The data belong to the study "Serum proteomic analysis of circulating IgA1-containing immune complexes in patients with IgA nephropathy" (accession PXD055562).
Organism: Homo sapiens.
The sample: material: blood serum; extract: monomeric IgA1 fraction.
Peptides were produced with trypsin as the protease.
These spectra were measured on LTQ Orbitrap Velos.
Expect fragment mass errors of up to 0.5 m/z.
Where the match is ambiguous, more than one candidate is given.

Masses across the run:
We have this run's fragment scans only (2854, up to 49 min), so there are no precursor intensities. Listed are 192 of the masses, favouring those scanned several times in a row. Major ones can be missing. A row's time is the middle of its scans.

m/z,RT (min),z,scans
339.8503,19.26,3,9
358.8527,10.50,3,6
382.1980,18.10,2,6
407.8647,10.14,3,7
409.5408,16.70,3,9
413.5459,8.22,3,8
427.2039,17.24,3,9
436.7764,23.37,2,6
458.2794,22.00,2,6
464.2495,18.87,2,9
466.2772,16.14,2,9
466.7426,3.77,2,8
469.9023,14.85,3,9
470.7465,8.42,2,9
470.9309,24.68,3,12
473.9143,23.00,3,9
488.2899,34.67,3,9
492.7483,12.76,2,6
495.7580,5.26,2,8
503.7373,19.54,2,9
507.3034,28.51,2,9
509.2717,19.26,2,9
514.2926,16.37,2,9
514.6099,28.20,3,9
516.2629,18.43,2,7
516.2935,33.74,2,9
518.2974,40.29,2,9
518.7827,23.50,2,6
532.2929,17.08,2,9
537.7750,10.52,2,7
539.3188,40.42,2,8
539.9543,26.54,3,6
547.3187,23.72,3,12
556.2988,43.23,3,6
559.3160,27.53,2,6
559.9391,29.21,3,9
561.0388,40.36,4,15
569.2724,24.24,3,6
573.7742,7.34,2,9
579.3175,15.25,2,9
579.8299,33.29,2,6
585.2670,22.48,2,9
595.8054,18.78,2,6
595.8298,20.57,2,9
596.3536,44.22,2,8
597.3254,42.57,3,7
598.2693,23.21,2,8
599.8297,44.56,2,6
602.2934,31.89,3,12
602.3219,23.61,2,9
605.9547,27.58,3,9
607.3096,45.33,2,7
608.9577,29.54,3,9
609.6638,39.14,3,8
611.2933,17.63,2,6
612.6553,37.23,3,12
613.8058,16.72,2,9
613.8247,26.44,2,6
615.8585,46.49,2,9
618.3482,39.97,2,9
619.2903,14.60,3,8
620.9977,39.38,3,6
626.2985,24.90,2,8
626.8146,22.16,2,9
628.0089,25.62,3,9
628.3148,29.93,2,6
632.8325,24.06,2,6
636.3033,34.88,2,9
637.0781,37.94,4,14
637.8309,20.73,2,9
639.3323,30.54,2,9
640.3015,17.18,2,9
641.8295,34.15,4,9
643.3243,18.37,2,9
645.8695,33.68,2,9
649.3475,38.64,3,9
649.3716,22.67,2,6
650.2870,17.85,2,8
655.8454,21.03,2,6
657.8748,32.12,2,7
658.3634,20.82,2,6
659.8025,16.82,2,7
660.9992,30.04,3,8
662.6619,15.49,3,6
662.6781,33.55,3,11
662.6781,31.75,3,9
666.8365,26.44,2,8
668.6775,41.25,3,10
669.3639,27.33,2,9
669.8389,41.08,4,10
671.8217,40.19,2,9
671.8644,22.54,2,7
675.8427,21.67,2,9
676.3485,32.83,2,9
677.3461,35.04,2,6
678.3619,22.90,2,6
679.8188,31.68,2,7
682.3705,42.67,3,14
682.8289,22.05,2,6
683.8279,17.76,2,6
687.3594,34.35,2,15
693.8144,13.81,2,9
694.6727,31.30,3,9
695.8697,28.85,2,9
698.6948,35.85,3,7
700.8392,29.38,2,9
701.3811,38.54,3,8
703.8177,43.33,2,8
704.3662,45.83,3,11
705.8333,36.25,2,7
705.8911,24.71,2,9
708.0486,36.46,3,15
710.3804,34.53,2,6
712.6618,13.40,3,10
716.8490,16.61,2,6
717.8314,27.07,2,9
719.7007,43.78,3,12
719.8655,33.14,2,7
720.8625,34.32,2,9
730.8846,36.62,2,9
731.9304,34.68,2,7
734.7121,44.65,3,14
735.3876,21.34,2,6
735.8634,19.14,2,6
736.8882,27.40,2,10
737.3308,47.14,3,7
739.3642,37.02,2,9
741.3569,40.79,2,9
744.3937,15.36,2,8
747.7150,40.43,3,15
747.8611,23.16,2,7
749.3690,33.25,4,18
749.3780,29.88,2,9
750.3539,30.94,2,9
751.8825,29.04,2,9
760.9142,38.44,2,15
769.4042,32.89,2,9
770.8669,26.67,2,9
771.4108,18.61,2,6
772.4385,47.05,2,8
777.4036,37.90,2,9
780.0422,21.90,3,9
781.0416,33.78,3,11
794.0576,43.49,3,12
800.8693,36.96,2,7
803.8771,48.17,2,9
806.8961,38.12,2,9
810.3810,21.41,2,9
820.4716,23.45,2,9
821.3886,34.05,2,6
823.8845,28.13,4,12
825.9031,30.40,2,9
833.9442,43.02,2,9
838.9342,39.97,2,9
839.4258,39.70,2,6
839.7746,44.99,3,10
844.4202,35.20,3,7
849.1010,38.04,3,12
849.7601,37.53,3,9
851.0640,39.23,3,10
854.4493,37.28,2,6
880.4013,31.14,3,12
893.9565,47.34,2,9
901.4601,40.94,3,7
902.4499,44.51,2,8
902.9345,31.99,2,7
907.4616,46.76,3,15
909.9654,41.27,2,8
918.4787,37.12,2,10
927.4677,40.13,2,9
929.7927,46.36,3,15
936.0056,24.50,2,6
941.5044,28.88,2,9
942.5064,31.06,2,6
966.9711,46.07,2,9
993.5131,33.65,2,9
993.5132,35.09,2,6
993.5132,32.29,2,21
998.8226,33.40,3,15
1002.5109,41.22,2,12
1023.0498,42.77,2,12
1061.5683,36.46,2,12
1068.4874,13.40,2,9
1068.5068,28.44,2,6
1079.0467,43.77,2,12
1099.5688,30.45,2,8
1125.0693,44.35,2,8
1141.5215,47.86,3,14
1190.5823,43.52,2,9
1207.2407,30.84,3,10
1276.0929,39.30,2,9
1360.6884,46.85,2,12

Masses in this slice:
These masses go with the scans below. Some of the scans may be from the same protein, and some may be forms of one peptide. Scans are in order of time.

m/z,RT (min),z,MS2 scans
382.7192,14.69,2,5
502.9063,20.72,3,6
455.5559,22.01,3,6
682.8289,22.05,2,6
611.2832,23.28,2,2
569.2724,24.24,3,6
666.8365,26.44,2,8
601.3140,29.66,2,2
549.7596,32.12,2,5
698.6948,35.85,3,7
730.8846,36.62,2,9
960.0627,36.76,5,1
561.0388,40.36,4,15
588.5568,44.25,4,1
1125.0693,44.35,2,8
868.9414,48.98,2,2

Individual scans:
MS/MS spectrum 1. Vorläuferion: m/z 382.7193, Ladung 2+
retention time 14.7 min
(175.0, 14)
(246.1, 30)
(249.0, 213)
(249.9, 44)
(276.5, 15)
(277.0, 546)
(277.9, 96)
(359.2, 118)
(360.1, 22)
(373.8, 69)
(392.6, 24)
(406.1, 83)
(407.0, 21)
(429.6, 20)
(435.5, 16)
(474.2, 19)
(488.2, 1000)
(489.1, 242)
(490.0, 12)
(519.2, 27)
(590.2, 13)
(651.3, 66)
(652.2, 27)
Leading candidate: unidentified

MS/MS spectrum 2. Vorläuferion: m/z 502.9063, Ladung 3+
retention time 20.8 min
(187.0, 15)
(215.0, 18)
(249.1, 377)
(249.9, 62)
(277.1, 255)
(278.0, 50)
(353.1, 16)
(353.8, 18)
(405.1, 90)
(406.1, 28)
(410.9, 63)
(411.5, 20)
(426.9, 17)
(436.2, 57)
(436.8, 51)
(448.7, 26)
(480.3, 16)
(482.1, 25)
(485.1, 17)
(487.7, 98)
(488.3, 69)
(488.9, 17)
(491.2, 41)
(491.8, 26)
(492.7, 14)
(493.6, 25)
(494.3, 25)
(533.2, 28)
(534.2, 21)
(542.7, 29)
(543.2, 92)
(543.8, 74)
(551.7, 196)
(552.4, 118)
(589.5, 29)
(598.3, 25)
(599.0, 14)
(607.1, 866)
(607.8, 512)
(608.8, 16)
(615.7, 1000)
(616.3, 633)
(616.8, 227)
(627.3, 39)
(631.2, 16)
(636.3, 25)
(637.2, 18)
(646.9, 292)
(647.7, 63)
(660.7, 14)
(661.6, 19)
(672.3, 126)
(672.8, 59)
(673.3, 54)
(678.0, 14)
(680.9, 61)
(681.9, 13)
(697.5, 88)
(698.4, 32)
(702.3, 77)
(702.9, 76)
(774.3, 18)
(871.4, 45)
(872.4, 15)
Leading candidate: YLQQCPFEDHVK
Est. probability: 0.99
Assignments: 627.3 y5, 871.4 y7, 436.2 y7²⁺, 487.7 y8²⁺, 551.7 y9²⁺, 615.7 y10²⁺, 277.1 b2, 405.1 b3, 533.2 b4, 636.3 b5, 680.9 b11²⁺, 249.1 a2, 543.2 y9-NH3²⁺ or y9-H2O²⁺, 406.1 b3 13C, 872.4 y7 13C

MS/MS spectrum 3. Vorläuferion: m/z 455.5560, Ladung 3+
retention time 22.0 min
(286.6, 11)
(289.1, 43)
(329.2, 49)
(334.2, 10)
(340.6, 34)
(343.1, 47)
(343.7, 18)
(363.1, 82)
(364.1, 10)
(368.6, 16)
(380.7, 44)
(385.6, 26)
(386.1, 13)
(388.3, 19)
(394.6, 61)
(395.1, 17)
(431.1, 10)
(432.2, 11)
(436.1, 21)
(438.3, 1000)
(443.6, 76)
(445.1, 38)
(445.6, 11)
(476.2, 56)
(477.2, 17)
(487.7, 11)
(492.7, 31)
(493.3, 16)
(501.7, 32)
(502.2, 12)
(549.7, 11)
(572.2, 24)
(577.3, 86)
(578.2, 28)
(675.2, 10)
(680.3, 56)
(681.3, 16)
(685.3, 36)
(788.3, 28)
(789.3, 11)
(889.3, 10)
Leading candidate: TFHADICTLSEK
Est. probability: 0.99
Assignments: 363.1 y3, 476.2 y4, 577.3 y5, 289.1 y5²⁺, 680.3 y6, 340.6 y6²⁺, 572.2 b5, 685.3 b6, 343.1 b6²⁺, 788.3 b7, 394.6 b7²⁺, 445.1 b8²⁺, 501.7 b9²⁺, 436.1 b8-H2O²⁺, 492.7 b9-H2O²⁺, 364.1 y3 13C, 477.2 y4 13C, 578.2 y5 13C, 681.3 y6 13C, 789.3 b7 13C

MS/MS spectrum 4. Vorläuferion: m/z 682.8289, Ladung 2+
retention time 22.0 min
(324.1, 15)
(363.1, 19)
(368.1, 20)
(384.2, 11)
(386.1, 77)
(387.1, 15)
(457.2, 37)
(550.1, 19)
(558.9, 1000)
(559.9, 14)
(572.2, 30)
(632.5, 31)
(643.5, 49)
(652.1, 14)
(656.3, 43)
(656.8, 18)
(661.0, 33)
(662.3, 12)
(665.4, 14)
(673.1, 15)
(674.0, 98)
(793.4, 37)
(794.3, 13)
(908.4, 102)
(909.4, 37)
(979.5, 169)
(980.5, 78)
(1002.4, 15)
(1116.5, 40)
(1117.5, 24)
Leading candidate: TFHADICTLSEK
Est. probability: 0.99
Assignments: 363.1 y3, 793.4 y7, 908.4 y8, 979.5 y9, 1116.5 y10, 558.9 y10²⁺, 632.5 y11²⁺, 386.1 b3, 457.2 b4, 572.2 b5, 1002.4 b9, 662.3 y6-H2O, 368.1 b3-H2O, 674.0 parent-H2O²⁺, 387.1 b3 13C, 794.3 y7 13C, 909.4 y8 13C, 980.5 y9 13C, 1117.5 y10 13C

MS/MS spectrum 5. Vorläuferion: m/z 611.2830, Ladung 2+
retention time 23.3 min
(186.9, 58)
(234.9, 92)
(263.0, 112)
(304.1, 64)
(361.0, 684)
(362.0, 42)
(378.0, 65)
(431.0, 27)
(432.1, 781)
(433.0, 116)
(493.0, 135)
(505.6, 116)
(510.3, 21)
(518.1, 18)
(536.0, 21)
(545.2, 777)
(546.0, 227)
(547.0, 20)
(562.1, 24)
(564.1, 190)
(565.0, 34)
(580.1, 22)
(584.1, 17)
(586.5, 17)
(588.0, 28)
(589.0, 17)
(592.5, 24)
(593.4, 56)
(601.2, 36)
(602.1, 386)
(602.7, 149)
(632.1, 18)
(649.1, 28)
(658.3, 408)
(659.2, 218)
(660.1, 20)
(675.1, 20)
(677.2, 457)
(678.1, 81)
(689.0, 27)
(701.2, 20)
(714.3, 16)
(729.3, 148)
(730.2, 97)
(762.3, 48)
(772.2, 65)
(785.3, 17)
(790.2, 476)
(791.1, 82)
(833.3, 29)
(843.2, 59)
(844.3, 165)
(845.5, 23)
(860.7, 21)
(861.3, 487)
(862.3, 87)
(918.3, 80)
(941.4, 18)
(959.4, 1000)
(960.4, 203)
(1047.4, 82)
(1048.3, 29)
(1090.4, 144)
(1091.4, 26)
Leading candidate: MYHSLAGSLQD
Est. probability: 0.35
Assignments: 790.2 y8, 1090.4 y10, 432.1 b3, 772.2 y8-H2O, 602.1 parent-H2O²⁺, 433.0 b3 13C, 791.1 y8 13C, 1091.4 y10 13C

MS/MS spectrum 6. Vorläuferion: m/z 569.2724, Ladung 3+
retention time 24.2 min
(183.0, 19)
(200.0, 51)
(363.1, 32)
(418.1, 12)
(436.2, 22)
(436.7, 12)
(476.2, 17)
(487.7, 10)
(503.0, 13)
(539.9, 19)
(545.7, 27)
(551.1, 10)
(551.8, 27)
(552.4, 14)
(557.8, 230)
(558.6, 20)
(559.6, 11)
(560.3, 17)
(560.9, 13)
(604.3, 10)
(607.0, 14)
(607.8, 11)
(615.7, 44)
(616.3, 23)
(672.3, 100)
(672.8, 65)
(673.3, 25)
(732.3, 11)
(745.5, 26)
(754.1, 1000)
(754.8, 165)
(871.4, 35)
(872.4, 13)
Against scan 2, the neutral mass is about 199.10 Da heavier. Recurring here: scan 2's y7, y7²⁺, y9²⁺ and y10²⁺.
Leading candidate: AQYLQQCPFEDHVK
Est. probability: 0.90
Assignments: 871.4 y7, 436.2 y7²⁺, 551.8 y9²⁺, 615.7 y10²⁺, 672.3 y11²⁺, 754.1 y12²⁺, 545.7 y13³⁺, 200.0 b2, 363.1 b3, 872.4 y7 13C

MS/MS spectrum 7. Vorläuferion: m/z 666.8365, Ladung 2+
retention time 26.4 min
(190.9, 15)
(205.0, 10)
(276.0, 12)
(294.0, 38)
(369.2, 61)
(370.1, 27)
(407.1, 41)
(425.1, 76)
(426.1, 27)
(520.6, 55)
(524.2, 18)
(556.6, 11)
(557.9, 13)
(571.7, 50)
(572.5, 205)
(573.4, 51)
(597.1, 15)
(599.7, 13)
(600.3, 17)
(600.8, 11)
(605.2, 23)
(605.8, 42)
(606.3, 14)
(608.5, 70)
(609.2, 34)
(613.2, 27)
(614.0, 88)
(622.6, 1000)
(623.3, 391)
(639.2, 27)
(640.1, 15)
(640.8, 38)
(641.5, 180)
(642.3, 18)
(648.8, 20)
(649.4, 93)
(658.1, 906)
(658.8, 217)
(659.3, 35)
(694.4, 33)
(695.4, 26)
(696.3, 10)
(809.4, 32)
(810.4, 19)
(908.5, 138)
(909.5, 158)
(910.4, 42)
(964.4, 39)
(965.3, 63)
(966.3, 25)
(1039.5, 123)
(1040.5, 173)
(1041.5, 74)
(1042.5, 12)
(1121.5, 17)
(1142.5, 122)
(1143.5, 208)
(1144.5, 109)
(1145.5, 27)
Leading candidate: LVRPEVDVMCTA
Est. probability: 0.99
Assignments: 294.0 y3, 425.1 y4, 524.2 y5, 639.2 y6, 964.4 y9, 369.2 b3, 694.4 b6, 809.4 b7, 908.5 b8, 1039.5 b9, 1142.5 b10, 571.7 b10²⁺, 622.6 b11²⁺, 407.1 y4-H2O, 658.1 parent-H2O²⁺, 658.8 parent-NH3²⁺, 426.1 y4 13C, 640.1 y6 13C, 810.4 b7 13C

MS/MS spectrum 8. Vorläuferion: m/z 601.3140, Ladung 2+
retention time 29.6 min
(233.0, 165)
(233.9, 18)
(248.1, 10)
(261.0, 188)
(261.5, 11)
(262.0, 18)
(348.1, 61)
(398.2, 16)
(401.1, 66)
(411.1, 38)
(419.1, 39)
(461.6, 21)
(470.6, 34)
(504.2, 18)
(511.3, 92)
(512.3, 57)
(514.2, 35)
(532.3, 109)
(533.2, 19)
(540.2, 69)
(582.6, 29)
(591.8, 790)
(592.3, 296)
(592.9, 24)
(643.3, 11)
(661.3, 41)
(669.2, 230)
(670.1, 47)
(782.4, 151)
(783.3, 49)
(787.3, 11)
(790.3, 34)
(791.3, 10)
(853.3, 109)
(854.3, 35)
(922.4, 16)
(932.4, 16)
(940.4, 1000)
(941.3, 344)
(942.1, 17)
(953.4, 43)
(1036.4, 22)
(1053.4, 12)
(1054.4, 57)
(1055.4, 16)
Leading candidate: YDYVKISADK
Est. probability: 0.40
Not ruled out: FSLRMFGSQK isolated at M+1 [0.15]
The evidence is split between these peptides.
Assignments for the leading candidate: 661.3 y6, 669.2 b5, 782.4 b6, 940.4 b8, 261.0 b2-H2O, 592.3 parent-H2O²⁺, 670.1 b5 13C, 783.3 b6 13C, 941.3 b8 13C

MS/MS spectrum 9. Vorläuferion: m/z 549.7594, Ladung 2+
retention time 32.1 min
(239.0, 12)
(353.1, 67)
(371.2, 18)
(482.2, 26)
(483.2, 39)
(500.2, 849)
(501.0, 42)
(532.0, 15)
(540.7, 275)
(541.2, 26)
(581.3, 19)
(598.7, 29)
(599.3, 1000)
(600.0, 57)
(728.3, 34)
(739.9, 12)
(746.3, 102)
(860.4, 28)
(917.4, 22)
Leading candidate: AGELEVFNGY
Est. probability: 0.99
Assignments: 239.0 y2, 599.3 y5, 371.2 b4, 746.3 b7, 860.4 b8, 917.4 b9, 500.2 y4 or b5, 540.7 parent-H2O²⁺

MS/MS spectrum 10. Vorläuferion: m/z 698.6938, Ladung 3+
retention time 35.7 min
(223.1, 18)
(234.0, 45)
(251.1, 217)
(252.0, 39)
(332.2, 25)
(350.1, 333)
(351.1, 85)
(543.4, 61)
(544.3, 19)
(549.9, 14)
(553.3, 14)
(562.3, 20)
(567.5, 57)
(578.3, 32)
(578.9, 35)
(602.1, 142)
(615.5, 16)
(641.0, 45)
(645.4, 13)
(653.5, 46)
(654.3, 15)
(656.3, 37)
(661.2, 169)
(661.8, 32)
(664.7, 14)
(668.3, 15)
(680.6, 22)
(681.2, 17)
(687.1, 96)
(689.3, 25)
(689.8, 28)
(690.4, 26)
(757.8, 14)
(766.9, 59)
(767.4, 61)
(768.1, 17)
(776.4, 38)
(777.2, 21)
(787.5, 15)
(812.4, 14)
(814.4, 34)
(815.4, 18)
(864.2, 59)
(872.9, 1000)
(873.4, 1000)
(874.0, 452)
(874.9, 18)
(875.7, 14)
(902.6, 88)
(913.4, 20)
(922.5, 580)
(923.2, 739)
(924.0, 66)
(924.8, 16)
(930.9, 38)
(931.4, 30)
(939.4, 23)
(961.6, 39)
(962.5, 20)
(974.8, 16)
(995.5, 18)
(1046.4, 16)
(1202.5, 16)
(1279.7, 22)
Leading candidate: LHVPDTFEGHFDGVPVISK
Est. probability: 0.99
Assignments: 234.0 y2, 543.4 y5, 814.4 y8, 961.6 y9, 578.3 y11²⁺, 766.9 y14²⁺, 872.9 y16²⁺, 922.5 y17²⁺, 661.2 y18³⁺, 251.1 b2, 350.1 b3, 939.4 b8, 567.5 b10²⁺, 641.0 b11²⁺, 776.4 b14²⁺, 930.9 b17²⁺, 689.3 b12-H2O²⁺, 351.1 b3 13C, 544.3 y5 13C, 815.4 y8 13C, 962.5 y9 13C

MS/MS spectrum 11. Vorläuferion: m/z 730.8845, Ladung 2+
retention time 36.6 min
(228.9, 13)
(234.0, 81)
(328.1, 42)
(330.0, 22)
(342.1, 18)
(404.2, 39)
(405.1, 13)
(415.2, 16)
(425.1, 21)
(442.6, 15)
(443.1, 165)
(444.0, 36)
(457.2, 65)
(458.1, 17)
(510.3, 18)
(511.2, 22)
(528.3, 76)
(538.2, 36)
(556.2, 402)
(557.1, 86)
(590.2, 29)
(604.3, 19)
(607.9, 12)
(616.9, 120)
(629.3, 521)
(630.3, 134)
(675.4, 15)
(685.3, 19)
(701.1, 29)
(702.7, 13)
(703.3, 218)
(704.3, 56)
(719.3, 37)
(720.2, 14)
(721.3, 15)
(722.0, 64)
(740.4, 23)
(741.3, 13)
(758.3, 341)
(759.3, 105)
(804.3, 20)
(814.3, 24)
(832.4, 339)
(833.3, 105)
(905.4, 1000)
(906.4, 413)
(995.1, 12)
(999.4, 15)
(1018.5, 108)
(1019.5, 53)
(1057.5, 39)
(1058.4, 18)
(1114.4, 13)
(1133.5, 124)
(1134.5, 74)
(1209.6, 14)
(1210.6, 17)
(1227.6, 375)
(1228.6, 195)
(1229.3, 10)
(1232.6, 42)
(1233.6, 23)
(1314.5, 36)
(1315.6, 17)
Leading candidate: IDVDIFEPQGISK
Est. probability: 0.99
Assignments: 234.0 y2, 404.2 y4, 629.3 y6, 758.3 y7, 905.4 y8, 1018.5 y9, 1133.5 y10, 1232.6 y11, 616.9 y11²⁺, 328.1 b3, 443.1 b4, 556.2 b5, 703.3 b6, 832.4 b7, 1057.5 b9, 1227.6 b11, 1314.5 b12, 740.4 y7-H2O, 425.1 b4-H2O, 538.2 b5-H2O, 685.3 b6-H2O, 814.3 b7-H2O, 1209.6 b11-H2O, 528.3 a5, 804.3 a7, 722.0 parent-H2O²⁺, 405.1 y4 13C, 444.0 b4 13C, 557.1 b5 13C, 630.3 y6 13C, 704.3 b6 13C, 759.3 y7 13C, 833.3 b7 13C, 906.4 y8 13C, 1019.5 y9 13C, 1058.4 b9 13C, 1134.5 y10 13C, 1228.6 b11 13C, 1233.6 y11 13C, 1315.6 b12 13C

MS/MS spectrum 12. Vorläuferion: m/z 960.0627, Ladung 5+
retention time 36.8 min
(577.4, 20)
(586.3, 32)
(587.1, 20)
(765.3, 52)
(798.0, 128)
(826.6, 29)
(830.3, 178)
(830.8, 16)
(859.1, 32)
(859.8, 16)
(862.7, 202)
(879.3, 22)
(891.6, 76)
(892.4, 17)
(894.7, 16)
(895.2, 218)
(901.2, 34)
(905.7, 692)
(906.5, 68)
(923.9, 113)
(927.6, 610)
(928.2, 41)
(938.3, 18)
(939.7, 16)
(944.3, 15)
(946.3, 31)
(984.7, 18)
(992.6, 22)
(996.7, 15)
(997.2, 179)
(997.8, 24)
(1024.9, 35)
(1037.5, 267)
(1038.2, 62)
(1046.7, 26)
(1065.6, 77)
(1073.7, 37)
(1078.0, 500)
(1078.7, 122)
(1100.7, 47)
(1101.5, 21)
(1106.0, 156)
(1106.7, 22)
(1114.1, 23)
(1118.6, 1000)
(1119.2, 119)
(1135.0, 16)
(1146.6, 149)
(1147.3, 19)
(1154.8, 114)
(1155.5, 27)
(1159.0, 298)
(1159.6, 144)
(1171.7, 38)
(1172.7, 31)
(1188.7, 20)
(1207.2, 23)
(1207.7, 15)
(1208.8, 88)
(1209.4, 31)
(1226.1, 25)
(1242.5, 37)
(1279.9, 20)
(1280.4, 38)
Leading candidate: no peptide assigned

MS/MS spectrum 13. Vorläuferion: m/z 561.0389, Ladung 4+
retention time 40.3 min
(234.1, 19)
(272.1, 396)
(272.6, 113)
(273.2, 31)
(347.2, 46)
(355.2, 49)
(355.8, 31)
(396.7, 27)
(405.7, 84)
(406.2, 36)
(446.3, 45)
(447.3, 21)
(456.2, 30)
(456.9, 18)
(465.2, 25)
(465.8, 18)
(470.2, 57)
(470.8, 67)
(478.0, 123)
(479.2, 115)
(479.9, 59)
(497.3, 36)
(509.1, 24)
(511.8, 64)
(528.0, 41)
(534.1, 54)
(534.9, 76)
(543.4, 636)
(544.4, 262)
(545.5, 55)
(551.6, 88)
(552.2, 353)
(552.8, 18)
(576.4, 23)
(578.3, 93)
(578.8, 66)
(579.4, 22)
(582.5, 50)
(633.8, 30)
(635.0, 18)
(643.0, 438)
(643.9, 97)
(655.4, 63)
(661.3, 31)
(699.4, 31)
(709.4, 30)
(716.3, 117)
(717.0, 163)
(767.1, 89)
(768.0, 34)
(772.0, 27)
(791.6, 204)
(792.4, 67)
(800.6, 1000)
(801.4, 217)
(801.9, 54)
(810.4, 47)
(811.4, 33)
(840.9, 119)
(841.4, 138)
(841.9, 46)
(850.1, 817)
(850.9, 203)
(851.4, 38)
Relative to scan 10, this peptide measures about 147.07 Da heavier. The peaks in common include that scan's y2, y5, y11²⁺ and y14²⁺. Shifted by that mass, divided by the ion's charge: scan 10's b3 to 497.3 (b4 here), b14²⁺ to 850.1 (b15²⁺ here).
Leading candidate: FLHVPDTFEGHFDGVPVISK
Est. probability: 0.99
Assignments: 234.1 y2, 347.2 y3, 446.3 y4, 543.4 y5, 272.1 y5²⁺, 699.4 y7, 578.3 y11²⁺, 643.0 y12²⁺, 716.3 y13²⁺, 478.0 y13³⁺, 767.1 y14²⁺, 497.3 b4, 709.4 b6, 810.4 b7, 405.7 b7²⁺, 772.0 b13²⁺, 800.6 b14²⁺, 850.1 b15²⁺, 791.6 b14-H2O²⁺, 840.9 b15-H2O²⁺, 544.4 y5 13C

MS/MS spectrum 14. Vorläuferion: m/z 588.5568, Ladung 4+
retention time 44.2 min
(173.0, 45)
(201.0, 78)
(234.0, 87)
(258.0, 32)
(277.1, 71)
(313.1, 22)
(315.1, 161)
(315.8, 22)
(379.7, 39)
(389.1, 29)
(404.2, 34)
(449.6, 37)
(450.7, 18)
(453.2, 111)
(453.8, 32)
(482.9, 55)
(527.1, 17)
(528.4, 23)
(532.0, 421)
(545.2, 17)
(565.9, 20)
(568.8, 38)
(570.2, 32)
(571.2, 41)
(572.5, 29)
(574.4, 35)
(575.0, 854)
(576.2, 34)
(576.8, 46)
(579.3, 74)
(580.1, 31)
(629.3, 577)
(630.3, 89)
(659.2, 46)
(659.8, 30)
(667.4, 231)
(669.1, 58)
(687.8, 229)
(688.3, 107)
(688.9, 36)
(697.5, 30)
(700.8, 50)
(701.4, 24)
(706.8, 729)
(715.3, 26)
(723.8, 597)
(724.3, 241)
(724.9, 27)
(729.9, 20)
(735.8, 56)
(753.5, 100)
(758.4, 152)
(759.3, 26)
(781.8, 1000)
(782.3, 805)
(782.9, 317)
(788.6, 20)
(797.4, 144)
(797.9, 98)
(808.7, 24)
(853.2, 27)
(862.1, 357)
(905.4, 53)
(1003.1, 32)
Relative to scan 11, this peptide measures about 890.44 Da heavier. Shared peaks include that scan's y2, y4, y6, y7 and y8.
Leading candidate: QLVHHFEIDVDIFEPQGISK
Est. probability: 0.90
Assignments: 234.0 y2, 404.2 y4, 629.3 y6, 315.1 y6²⁺, 758.4 y7, 905.4 y8, 453.2 y8²⁺, 667.4 b11²⁺, 723.8 b12²⁺, 797.4 b13²⁺, 862.1 b14²⁺, 575.0 b14³⁺, 1003.1 b17²⁺, 706.8 b18³⁺, 313.1 a3, 532.0 y5 or b13³⁺, 630.3 y6 13C, 759.3 y7 13C

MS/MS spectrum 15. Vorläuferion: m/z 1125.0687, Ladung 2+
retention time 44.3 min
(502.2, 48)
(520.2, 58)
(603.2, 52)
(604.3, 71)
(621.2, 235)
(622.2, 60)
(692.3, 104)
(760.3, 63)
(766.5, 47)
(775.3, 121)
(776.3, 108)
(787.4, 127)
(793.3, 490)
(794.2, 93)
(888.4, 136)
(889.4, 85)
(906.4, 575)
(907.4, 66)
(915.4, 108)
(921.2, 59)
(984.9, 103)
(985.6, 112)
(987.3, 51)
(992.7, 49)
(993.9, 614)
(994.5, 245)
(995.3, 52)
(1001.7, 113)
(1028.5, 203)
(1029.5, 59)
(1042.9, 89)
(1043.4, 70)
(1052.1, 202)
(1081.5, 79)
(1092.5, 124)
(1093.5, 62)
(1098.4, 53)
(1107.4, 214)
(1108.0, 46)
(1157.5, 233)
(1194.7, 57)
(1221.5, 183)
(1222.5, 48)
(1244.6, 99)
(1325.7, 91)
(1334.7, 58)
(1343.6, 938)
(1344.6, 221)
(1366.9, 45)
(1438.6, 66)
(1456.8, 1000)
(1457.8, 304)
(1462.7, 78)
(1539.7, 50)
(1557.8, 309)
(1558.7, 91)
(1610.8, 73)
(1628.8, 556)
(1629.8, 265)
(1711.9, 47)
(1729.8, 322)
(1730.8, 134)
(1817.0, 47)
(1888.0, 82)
Leading candidate: FDPAKLDQIESVITATSANTQ
Est. probability: 0.99
Assignments: 520.2 y5, 621.2 y6, 692.3 y7, 793.3 y8, 906.4 y9, 1092.5 y11, 1221.5 y12, 1334.7 y13, 1462.7 y14, 993.9 y19²⁺, 787.4 b7, 915.4 b8, 1028.5 b9, 1157.5 b10, 1244.6 b11, 1343.6 b12, 1456.8 b13, 1557.8 b14, 1628.8 b15, 1729.8 b16, 1817.0 b17, 1888.0 b18, 1001.7 b19²⁺, 502.2 y5-H2O, 603.2 y6-H2O, 604.3 y6-NH3, 775.3 y8-H2O, 888.4 y9-H2O, 984.9 y19-H2O²⁺, 1325.7 b12-H2O, 1438.6 b13-H2O, 1539.7 b14-H2O, 1610.8 b15-H2O, 1711.9 b16-H2O, 622.2 y6 13C, 794.2 y8 13C, 907.4 y9 13C, 1029.5 b9 13C, 1093.5 y11 13C, 1222.5 y12 13C, 1344.6 b12 13C, 1457.8 b13 13C, 1558.7 b14 13C, 1629.8 b15 13C, 1730.8 b16 13C

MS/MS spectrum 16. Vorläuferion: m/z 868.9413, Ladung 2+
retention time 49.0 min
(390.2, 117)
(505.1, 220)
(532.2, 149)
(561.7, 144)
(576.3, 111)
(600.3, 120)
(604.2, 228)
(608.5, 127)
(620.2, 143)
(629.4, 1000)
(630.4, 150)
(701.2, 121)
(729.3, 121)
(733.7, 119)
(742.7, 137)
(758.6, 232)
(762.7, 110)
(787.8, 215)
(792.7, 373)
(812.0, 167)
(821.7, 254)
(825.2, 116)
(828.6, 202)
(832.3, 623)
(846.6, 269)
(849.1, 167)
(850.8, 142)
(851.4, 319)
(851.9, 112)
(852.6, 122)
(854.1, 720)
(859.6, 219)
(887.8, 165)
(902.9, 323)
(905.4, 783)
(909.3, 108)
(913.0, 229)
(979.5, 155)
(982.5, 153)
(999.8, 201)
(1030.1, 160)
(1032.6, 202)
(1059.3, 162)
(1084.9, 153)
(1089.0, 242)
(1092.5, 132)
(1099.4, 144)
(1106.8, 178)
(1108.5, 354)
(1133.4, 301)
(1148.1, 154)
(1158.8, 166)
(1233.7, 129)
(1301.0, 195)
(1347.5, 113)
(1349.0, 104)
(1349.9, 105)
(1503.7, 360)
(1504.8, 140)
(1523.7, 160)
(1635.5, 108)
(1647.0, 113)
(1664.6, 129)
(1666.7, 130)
Against scan 11, the neutral mass is about 276.11 Da heavier. Recurring here: that scan's y6, y8 and y10. Moved by the same mass: that scan's b3 to 604.2 (b5 here), b5 to 832.3 (b7 here), b6 to 979.5 (b8 here), b7 to 1108.5 (b9 here), b11 to 1503.7 (b13 here).
Leading candidate: FEIDVDIFEPQGISK
Est. probability: 0.99
Assignments: 532.2 y5, 629.4 y6, 905.4 y8, 1133.4 y10, 1347.5 y12, 390.2 b3, 505.1 b4, 604.2 b5, 832.3 b7, 979.5 b8, 1108.5 b9, 1503.7 b13, 701.2 b6-H2O, 576.3 a5, 630.4 y6 13C, 1504.8 b13 13C

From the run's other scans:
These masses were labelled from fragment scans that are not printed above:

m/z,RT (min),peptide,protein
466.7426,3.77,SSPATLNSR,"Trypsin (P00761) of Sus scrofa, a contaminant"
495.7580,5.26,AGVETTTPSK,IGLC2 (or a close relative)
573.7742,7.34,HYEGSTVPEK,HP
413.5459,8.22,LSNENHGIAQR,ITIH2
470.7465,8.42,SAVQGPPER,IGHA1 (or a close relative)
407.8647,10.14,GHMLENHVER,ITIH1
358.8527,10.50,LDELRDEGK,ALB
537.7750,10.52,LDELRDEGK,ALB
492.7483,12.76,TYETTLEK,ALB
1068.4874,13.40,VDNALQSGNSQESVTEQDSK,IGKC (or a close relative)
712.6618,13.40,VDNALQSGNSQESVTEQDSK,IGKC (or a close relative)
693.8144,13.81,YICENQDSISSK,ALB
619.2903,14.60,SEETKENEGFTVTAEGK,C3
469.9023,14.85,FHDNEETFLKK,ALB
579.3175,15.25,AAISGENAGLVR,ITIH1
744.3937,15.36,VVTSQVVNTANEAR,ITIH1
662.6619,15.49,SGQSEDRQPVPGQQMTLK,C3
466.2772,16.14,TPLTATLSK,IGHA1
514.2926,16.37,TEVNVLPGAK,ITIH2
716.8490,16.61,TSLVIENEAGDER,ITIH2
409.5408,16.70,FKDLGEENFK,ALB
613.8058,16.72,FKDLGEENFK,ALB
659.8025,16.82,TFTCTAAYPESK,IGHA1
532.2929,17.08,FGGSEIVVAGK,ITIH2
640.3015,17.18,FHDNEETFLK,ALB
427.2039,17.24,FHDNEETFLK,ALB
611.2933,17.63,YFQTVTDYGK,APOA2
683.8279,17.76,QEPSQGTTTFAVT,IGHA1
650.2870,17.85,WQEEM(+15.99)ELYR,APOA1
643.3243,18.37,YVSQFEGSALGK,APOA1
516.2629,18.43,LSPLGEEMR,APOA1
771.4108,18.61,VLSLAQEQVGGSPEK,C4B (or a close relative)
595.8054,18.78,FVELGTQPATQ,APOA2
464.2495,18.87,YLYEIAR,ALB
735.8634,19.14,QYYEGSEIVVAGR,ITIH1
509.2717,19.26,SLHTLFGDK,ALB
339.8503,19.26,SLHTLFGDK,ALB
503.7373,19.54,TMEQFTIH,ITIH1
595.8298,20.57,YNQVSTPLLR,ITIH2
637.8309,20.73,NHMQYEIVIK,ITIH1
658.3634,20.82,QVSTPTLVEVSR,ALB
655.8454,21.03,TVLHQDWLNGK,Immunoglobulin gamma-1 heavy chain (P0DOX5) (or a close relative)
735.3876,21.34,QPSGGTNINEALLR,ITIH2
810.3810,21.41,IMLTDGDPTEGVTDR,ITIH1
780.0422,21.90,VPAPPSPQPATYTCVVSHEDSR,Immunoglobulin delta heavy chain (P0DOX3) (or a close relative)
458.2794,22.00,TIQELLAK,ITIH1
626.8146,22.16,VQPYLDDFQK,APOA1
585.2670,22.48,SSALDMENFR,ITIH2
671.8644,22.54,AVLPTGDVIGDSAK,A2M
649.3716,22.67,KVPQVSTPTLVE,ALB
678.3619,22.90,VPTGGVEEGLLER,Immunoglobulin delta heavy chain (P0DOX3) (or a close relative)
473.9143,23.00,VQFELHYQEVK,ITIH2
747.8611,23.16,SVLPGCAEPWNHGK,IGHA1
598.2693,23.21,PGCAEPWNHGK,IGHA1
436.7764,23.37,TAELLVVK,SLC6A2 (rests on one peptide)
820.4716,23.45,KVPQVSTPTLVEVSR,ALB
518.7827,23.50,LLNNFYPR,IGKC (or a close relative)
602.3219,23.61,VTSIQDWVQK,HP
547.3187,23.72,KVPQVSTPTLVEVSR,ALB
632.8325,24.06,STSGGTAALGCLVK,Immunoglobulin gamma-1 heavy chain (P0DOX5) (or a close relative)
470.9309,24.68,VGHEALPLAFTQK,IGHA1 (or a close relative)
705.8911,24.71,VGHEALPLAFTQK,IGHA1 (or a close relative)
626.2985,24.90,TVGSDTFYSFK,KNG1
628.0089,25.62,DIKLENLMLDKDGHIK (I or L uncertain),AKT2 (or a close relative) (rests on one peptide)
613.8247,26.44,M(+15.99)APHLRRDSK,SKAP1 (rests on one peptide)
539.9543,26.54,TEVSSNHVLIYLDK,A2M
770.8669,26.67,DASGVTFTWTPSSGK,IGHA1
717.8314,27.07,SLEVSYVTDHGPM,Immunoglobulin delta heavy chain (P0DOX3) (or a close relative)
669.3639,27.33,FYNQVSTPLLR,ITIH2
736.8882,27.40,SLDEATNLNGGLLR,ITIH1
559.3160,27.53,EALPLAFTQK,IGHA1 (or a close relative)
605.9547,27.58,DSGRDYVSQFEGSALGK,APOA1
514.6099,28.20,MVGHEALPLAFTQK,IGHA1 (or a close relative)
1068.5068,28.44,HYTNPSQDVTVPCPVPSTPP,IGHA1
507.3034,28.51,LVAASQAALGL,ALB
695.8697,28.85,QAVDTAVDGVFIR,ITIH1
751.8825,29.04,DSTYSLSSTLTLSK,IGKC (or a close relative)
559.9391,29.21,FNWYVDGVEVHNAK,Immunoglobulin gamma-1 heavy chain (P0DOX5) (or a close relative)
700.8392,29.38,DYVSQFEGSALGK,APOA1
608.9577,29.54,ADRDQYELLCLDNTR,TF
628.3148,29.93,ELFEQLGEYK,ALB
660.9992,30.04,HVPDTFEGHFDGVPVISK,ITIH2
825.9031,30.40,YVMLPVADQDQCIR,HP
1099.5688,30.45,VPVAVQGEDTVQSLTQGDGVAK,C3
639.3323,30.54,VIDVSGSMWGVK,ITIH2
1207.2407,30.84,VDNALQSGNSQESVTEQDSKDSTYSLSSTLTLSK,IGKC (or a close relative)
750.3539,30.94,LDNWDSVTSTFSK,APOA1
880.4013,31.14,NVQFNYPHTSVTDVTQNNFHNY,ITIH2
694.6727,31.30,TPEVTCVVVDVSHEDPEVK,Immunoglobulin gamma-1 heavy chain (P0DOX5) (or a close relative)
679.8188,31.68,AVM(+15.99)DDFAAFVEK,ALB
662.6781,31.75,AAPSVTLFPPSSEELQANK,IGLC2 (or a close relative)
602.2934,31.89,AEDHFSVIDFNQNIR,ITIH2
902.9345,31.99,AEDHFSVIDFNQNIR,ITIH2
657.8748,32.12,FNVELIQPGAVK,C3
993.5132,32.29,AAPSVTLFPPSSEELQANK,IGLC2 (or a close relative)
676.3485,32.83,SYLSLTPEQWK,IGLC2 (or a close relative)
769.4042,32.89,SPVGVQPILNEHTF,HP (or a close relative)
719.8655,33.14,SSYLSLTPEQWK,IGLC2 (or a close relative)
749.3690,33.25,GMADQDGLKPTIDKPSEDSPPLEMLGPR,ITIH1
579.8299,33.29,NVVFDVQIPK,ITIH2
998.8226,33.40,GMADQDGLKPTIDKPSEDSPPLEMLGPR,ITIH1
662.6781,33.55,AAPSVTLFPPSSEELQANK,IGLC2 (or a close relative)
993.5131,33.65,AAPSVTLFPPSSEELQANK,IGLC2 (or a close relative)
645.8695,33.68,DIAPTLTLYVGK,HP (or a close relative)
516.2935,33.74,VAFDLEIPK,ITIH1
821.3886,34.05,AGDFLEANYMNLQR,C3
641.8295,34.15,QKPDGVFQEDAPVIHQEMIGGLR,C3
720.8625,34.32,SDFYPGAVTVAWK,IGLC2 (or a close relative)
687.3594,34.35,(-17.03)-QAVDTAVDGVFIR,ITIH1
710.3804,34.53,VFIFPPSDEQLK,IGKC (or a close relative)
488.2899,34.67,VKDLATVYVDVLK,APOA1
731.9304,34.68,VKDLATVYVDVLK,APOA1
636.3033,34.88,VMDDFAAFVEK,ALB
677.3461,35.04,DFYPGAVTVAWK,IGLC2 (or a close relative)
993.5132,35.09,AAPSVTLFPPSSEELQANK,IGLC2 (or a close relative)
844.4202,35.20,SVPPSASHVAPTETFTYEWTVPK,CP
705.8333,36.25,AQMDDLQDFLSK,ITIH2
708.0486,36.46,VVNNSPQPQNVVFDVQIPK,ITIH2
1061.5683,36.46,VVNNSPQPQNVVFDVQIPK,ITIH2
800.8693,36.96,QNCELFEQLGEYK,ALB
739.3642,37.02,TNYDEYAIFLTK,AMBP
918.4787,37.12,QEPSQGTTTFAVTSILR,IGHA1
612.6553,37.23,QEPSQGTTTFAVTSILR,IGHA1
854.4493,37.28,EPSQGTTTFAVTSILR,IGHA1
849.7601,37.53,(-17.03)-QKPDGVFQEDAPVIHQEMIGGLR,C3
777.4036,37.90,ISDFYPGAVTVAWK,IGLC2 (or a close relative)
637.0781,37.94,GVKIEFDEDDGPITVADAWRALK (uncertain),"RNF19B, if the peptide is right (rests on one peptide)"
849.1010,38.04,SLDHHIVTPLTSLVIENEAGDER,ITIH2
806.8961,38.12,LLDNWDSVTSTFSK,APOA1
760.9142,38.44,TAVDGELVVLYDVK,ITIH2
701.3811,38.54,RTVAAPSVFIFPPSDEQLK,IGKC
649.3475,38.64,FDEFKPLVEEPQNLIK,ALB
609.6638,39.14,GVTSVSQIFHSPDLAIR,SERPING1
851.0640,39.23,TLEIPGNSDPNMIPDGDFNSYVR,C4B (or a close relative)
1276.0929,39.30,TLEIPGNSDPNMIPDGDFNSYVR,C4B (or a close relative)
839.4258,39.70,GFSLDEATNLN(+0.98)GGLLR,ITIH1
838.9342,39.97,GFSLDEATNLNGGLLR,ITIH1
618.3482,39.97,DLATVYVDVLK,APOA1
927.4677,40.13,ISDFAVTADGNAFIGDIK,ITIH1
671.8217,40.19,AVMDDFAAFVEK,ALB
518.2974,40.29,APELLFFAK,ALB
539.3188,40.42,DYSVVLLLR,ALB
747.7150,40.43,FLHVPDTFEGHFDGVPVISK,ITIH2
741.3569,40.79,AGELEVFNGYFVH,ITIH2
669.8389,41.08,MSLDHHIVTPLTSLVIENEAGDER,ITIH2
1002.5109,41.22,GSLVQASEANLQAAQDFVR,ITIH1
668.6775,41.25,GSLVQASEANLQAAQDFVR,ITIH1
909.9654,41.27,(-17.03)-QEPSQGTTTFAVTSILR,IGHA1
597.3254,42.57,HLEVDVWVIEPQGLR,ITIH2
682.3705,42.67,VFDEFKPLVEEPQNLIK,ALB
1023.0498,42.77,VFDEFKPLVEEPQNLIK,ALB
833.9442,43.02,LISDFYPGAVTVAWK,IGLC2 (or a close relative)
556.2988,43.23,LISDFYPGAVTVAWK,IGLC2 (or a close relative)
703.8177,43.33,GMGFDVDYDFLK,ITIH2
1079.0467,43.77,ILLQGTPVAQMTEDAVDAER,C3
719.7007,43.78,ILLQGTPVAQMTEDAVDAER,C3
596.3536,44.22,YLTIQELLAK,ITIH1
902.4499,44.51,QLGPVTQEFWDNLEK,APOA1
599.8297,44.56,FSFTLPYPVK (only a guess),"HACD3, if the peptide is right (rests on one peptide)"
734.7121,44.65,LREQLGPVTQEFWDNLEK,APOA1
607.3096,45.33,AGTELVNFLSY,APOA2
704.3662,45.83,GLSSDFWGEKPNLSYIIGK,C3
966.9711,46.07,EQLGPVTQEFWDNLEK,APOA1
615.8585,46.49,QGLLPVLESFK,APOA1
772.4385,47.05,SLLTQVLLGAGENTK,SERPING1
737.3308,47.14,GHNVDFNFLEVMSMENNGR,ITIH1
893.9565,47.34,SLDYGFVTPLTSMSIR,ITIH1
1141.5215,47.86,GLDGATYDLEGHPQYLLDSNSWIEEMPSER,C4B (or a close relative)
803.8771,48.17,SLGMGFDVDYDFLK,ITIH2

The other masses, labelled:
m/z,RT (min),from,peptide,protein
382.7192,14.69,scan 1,no label,-
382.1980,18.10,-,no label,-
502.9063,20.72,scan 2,YLQQCPFEDHVK,ALB
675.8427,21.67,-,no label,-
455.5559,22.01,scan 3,TFHADICTLSEK,ALB
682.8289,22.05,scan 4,TFHADICTLSEK,ALB
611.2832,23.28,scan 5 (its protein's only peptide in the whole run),MYHSLAGSLQD (only a guess),"SYNE1, if the peptide is right (rests on one peptide)"
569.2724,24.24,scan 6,AQYLQQCPFEDHVK,ALB
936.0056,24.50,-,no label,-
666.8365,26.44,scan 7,LVRPEVDVMCTA,ALB
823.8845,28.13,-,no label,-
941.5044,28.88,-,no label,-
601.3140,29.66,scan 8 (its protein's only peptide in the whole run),YDYVKISADK (only a guess),"C1R, if the peptide is right (rests on one peptide)"
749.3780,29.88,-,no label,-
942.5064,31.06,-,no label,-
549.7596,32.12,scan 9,AGELEVFNGY,ITIH2
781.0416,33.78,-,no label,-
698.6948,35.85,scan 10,LHVPDTFEGHFDGVPVISK,ITIH2
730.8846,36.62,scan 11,IDVDIFEPQGISK,ITIH1
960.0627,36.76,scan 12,no label,-
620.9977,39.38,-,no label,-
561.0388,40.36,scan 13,FLHVPDTFEGHFDGVPVISK,ITIH2
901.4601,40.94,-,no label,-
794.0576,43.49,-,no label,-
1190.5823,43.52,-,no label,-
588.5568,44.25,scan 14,QLVHHFEIDVDIFEPQGISK,ITIH1
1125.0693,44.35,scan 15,FDPAKLDQIESVITATSANTQ,ITIH2
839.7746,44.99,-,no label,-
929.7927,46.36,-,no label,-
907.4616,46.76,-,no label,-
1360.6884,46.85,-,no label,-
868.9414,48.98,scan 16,FEIDVDIFEPQGISK,ITIH1

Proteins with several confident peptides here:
- Scans 2, 3, 4, 6 and 7: 4 peptides of Albumin (ALB, P02768). These scans cover residues 52-65, 139-150 and 532-543 of its 609 residues.
- Scans 9, 10, 13 and 15: 4 peptides of Inter-alpha-trypsin inhibitor heavy chain H2 (ITIH2, P19823). These scans cover residues 223-242, 285-294 and 533-553 of its 946 residues.
- Scans 11, 14 and 16: 3 peptides of Inter-alpha-trypsin inhibitor heavy chain H1 (ITIH1, P19827). These scans cover residues 185-204 of its 911 residues.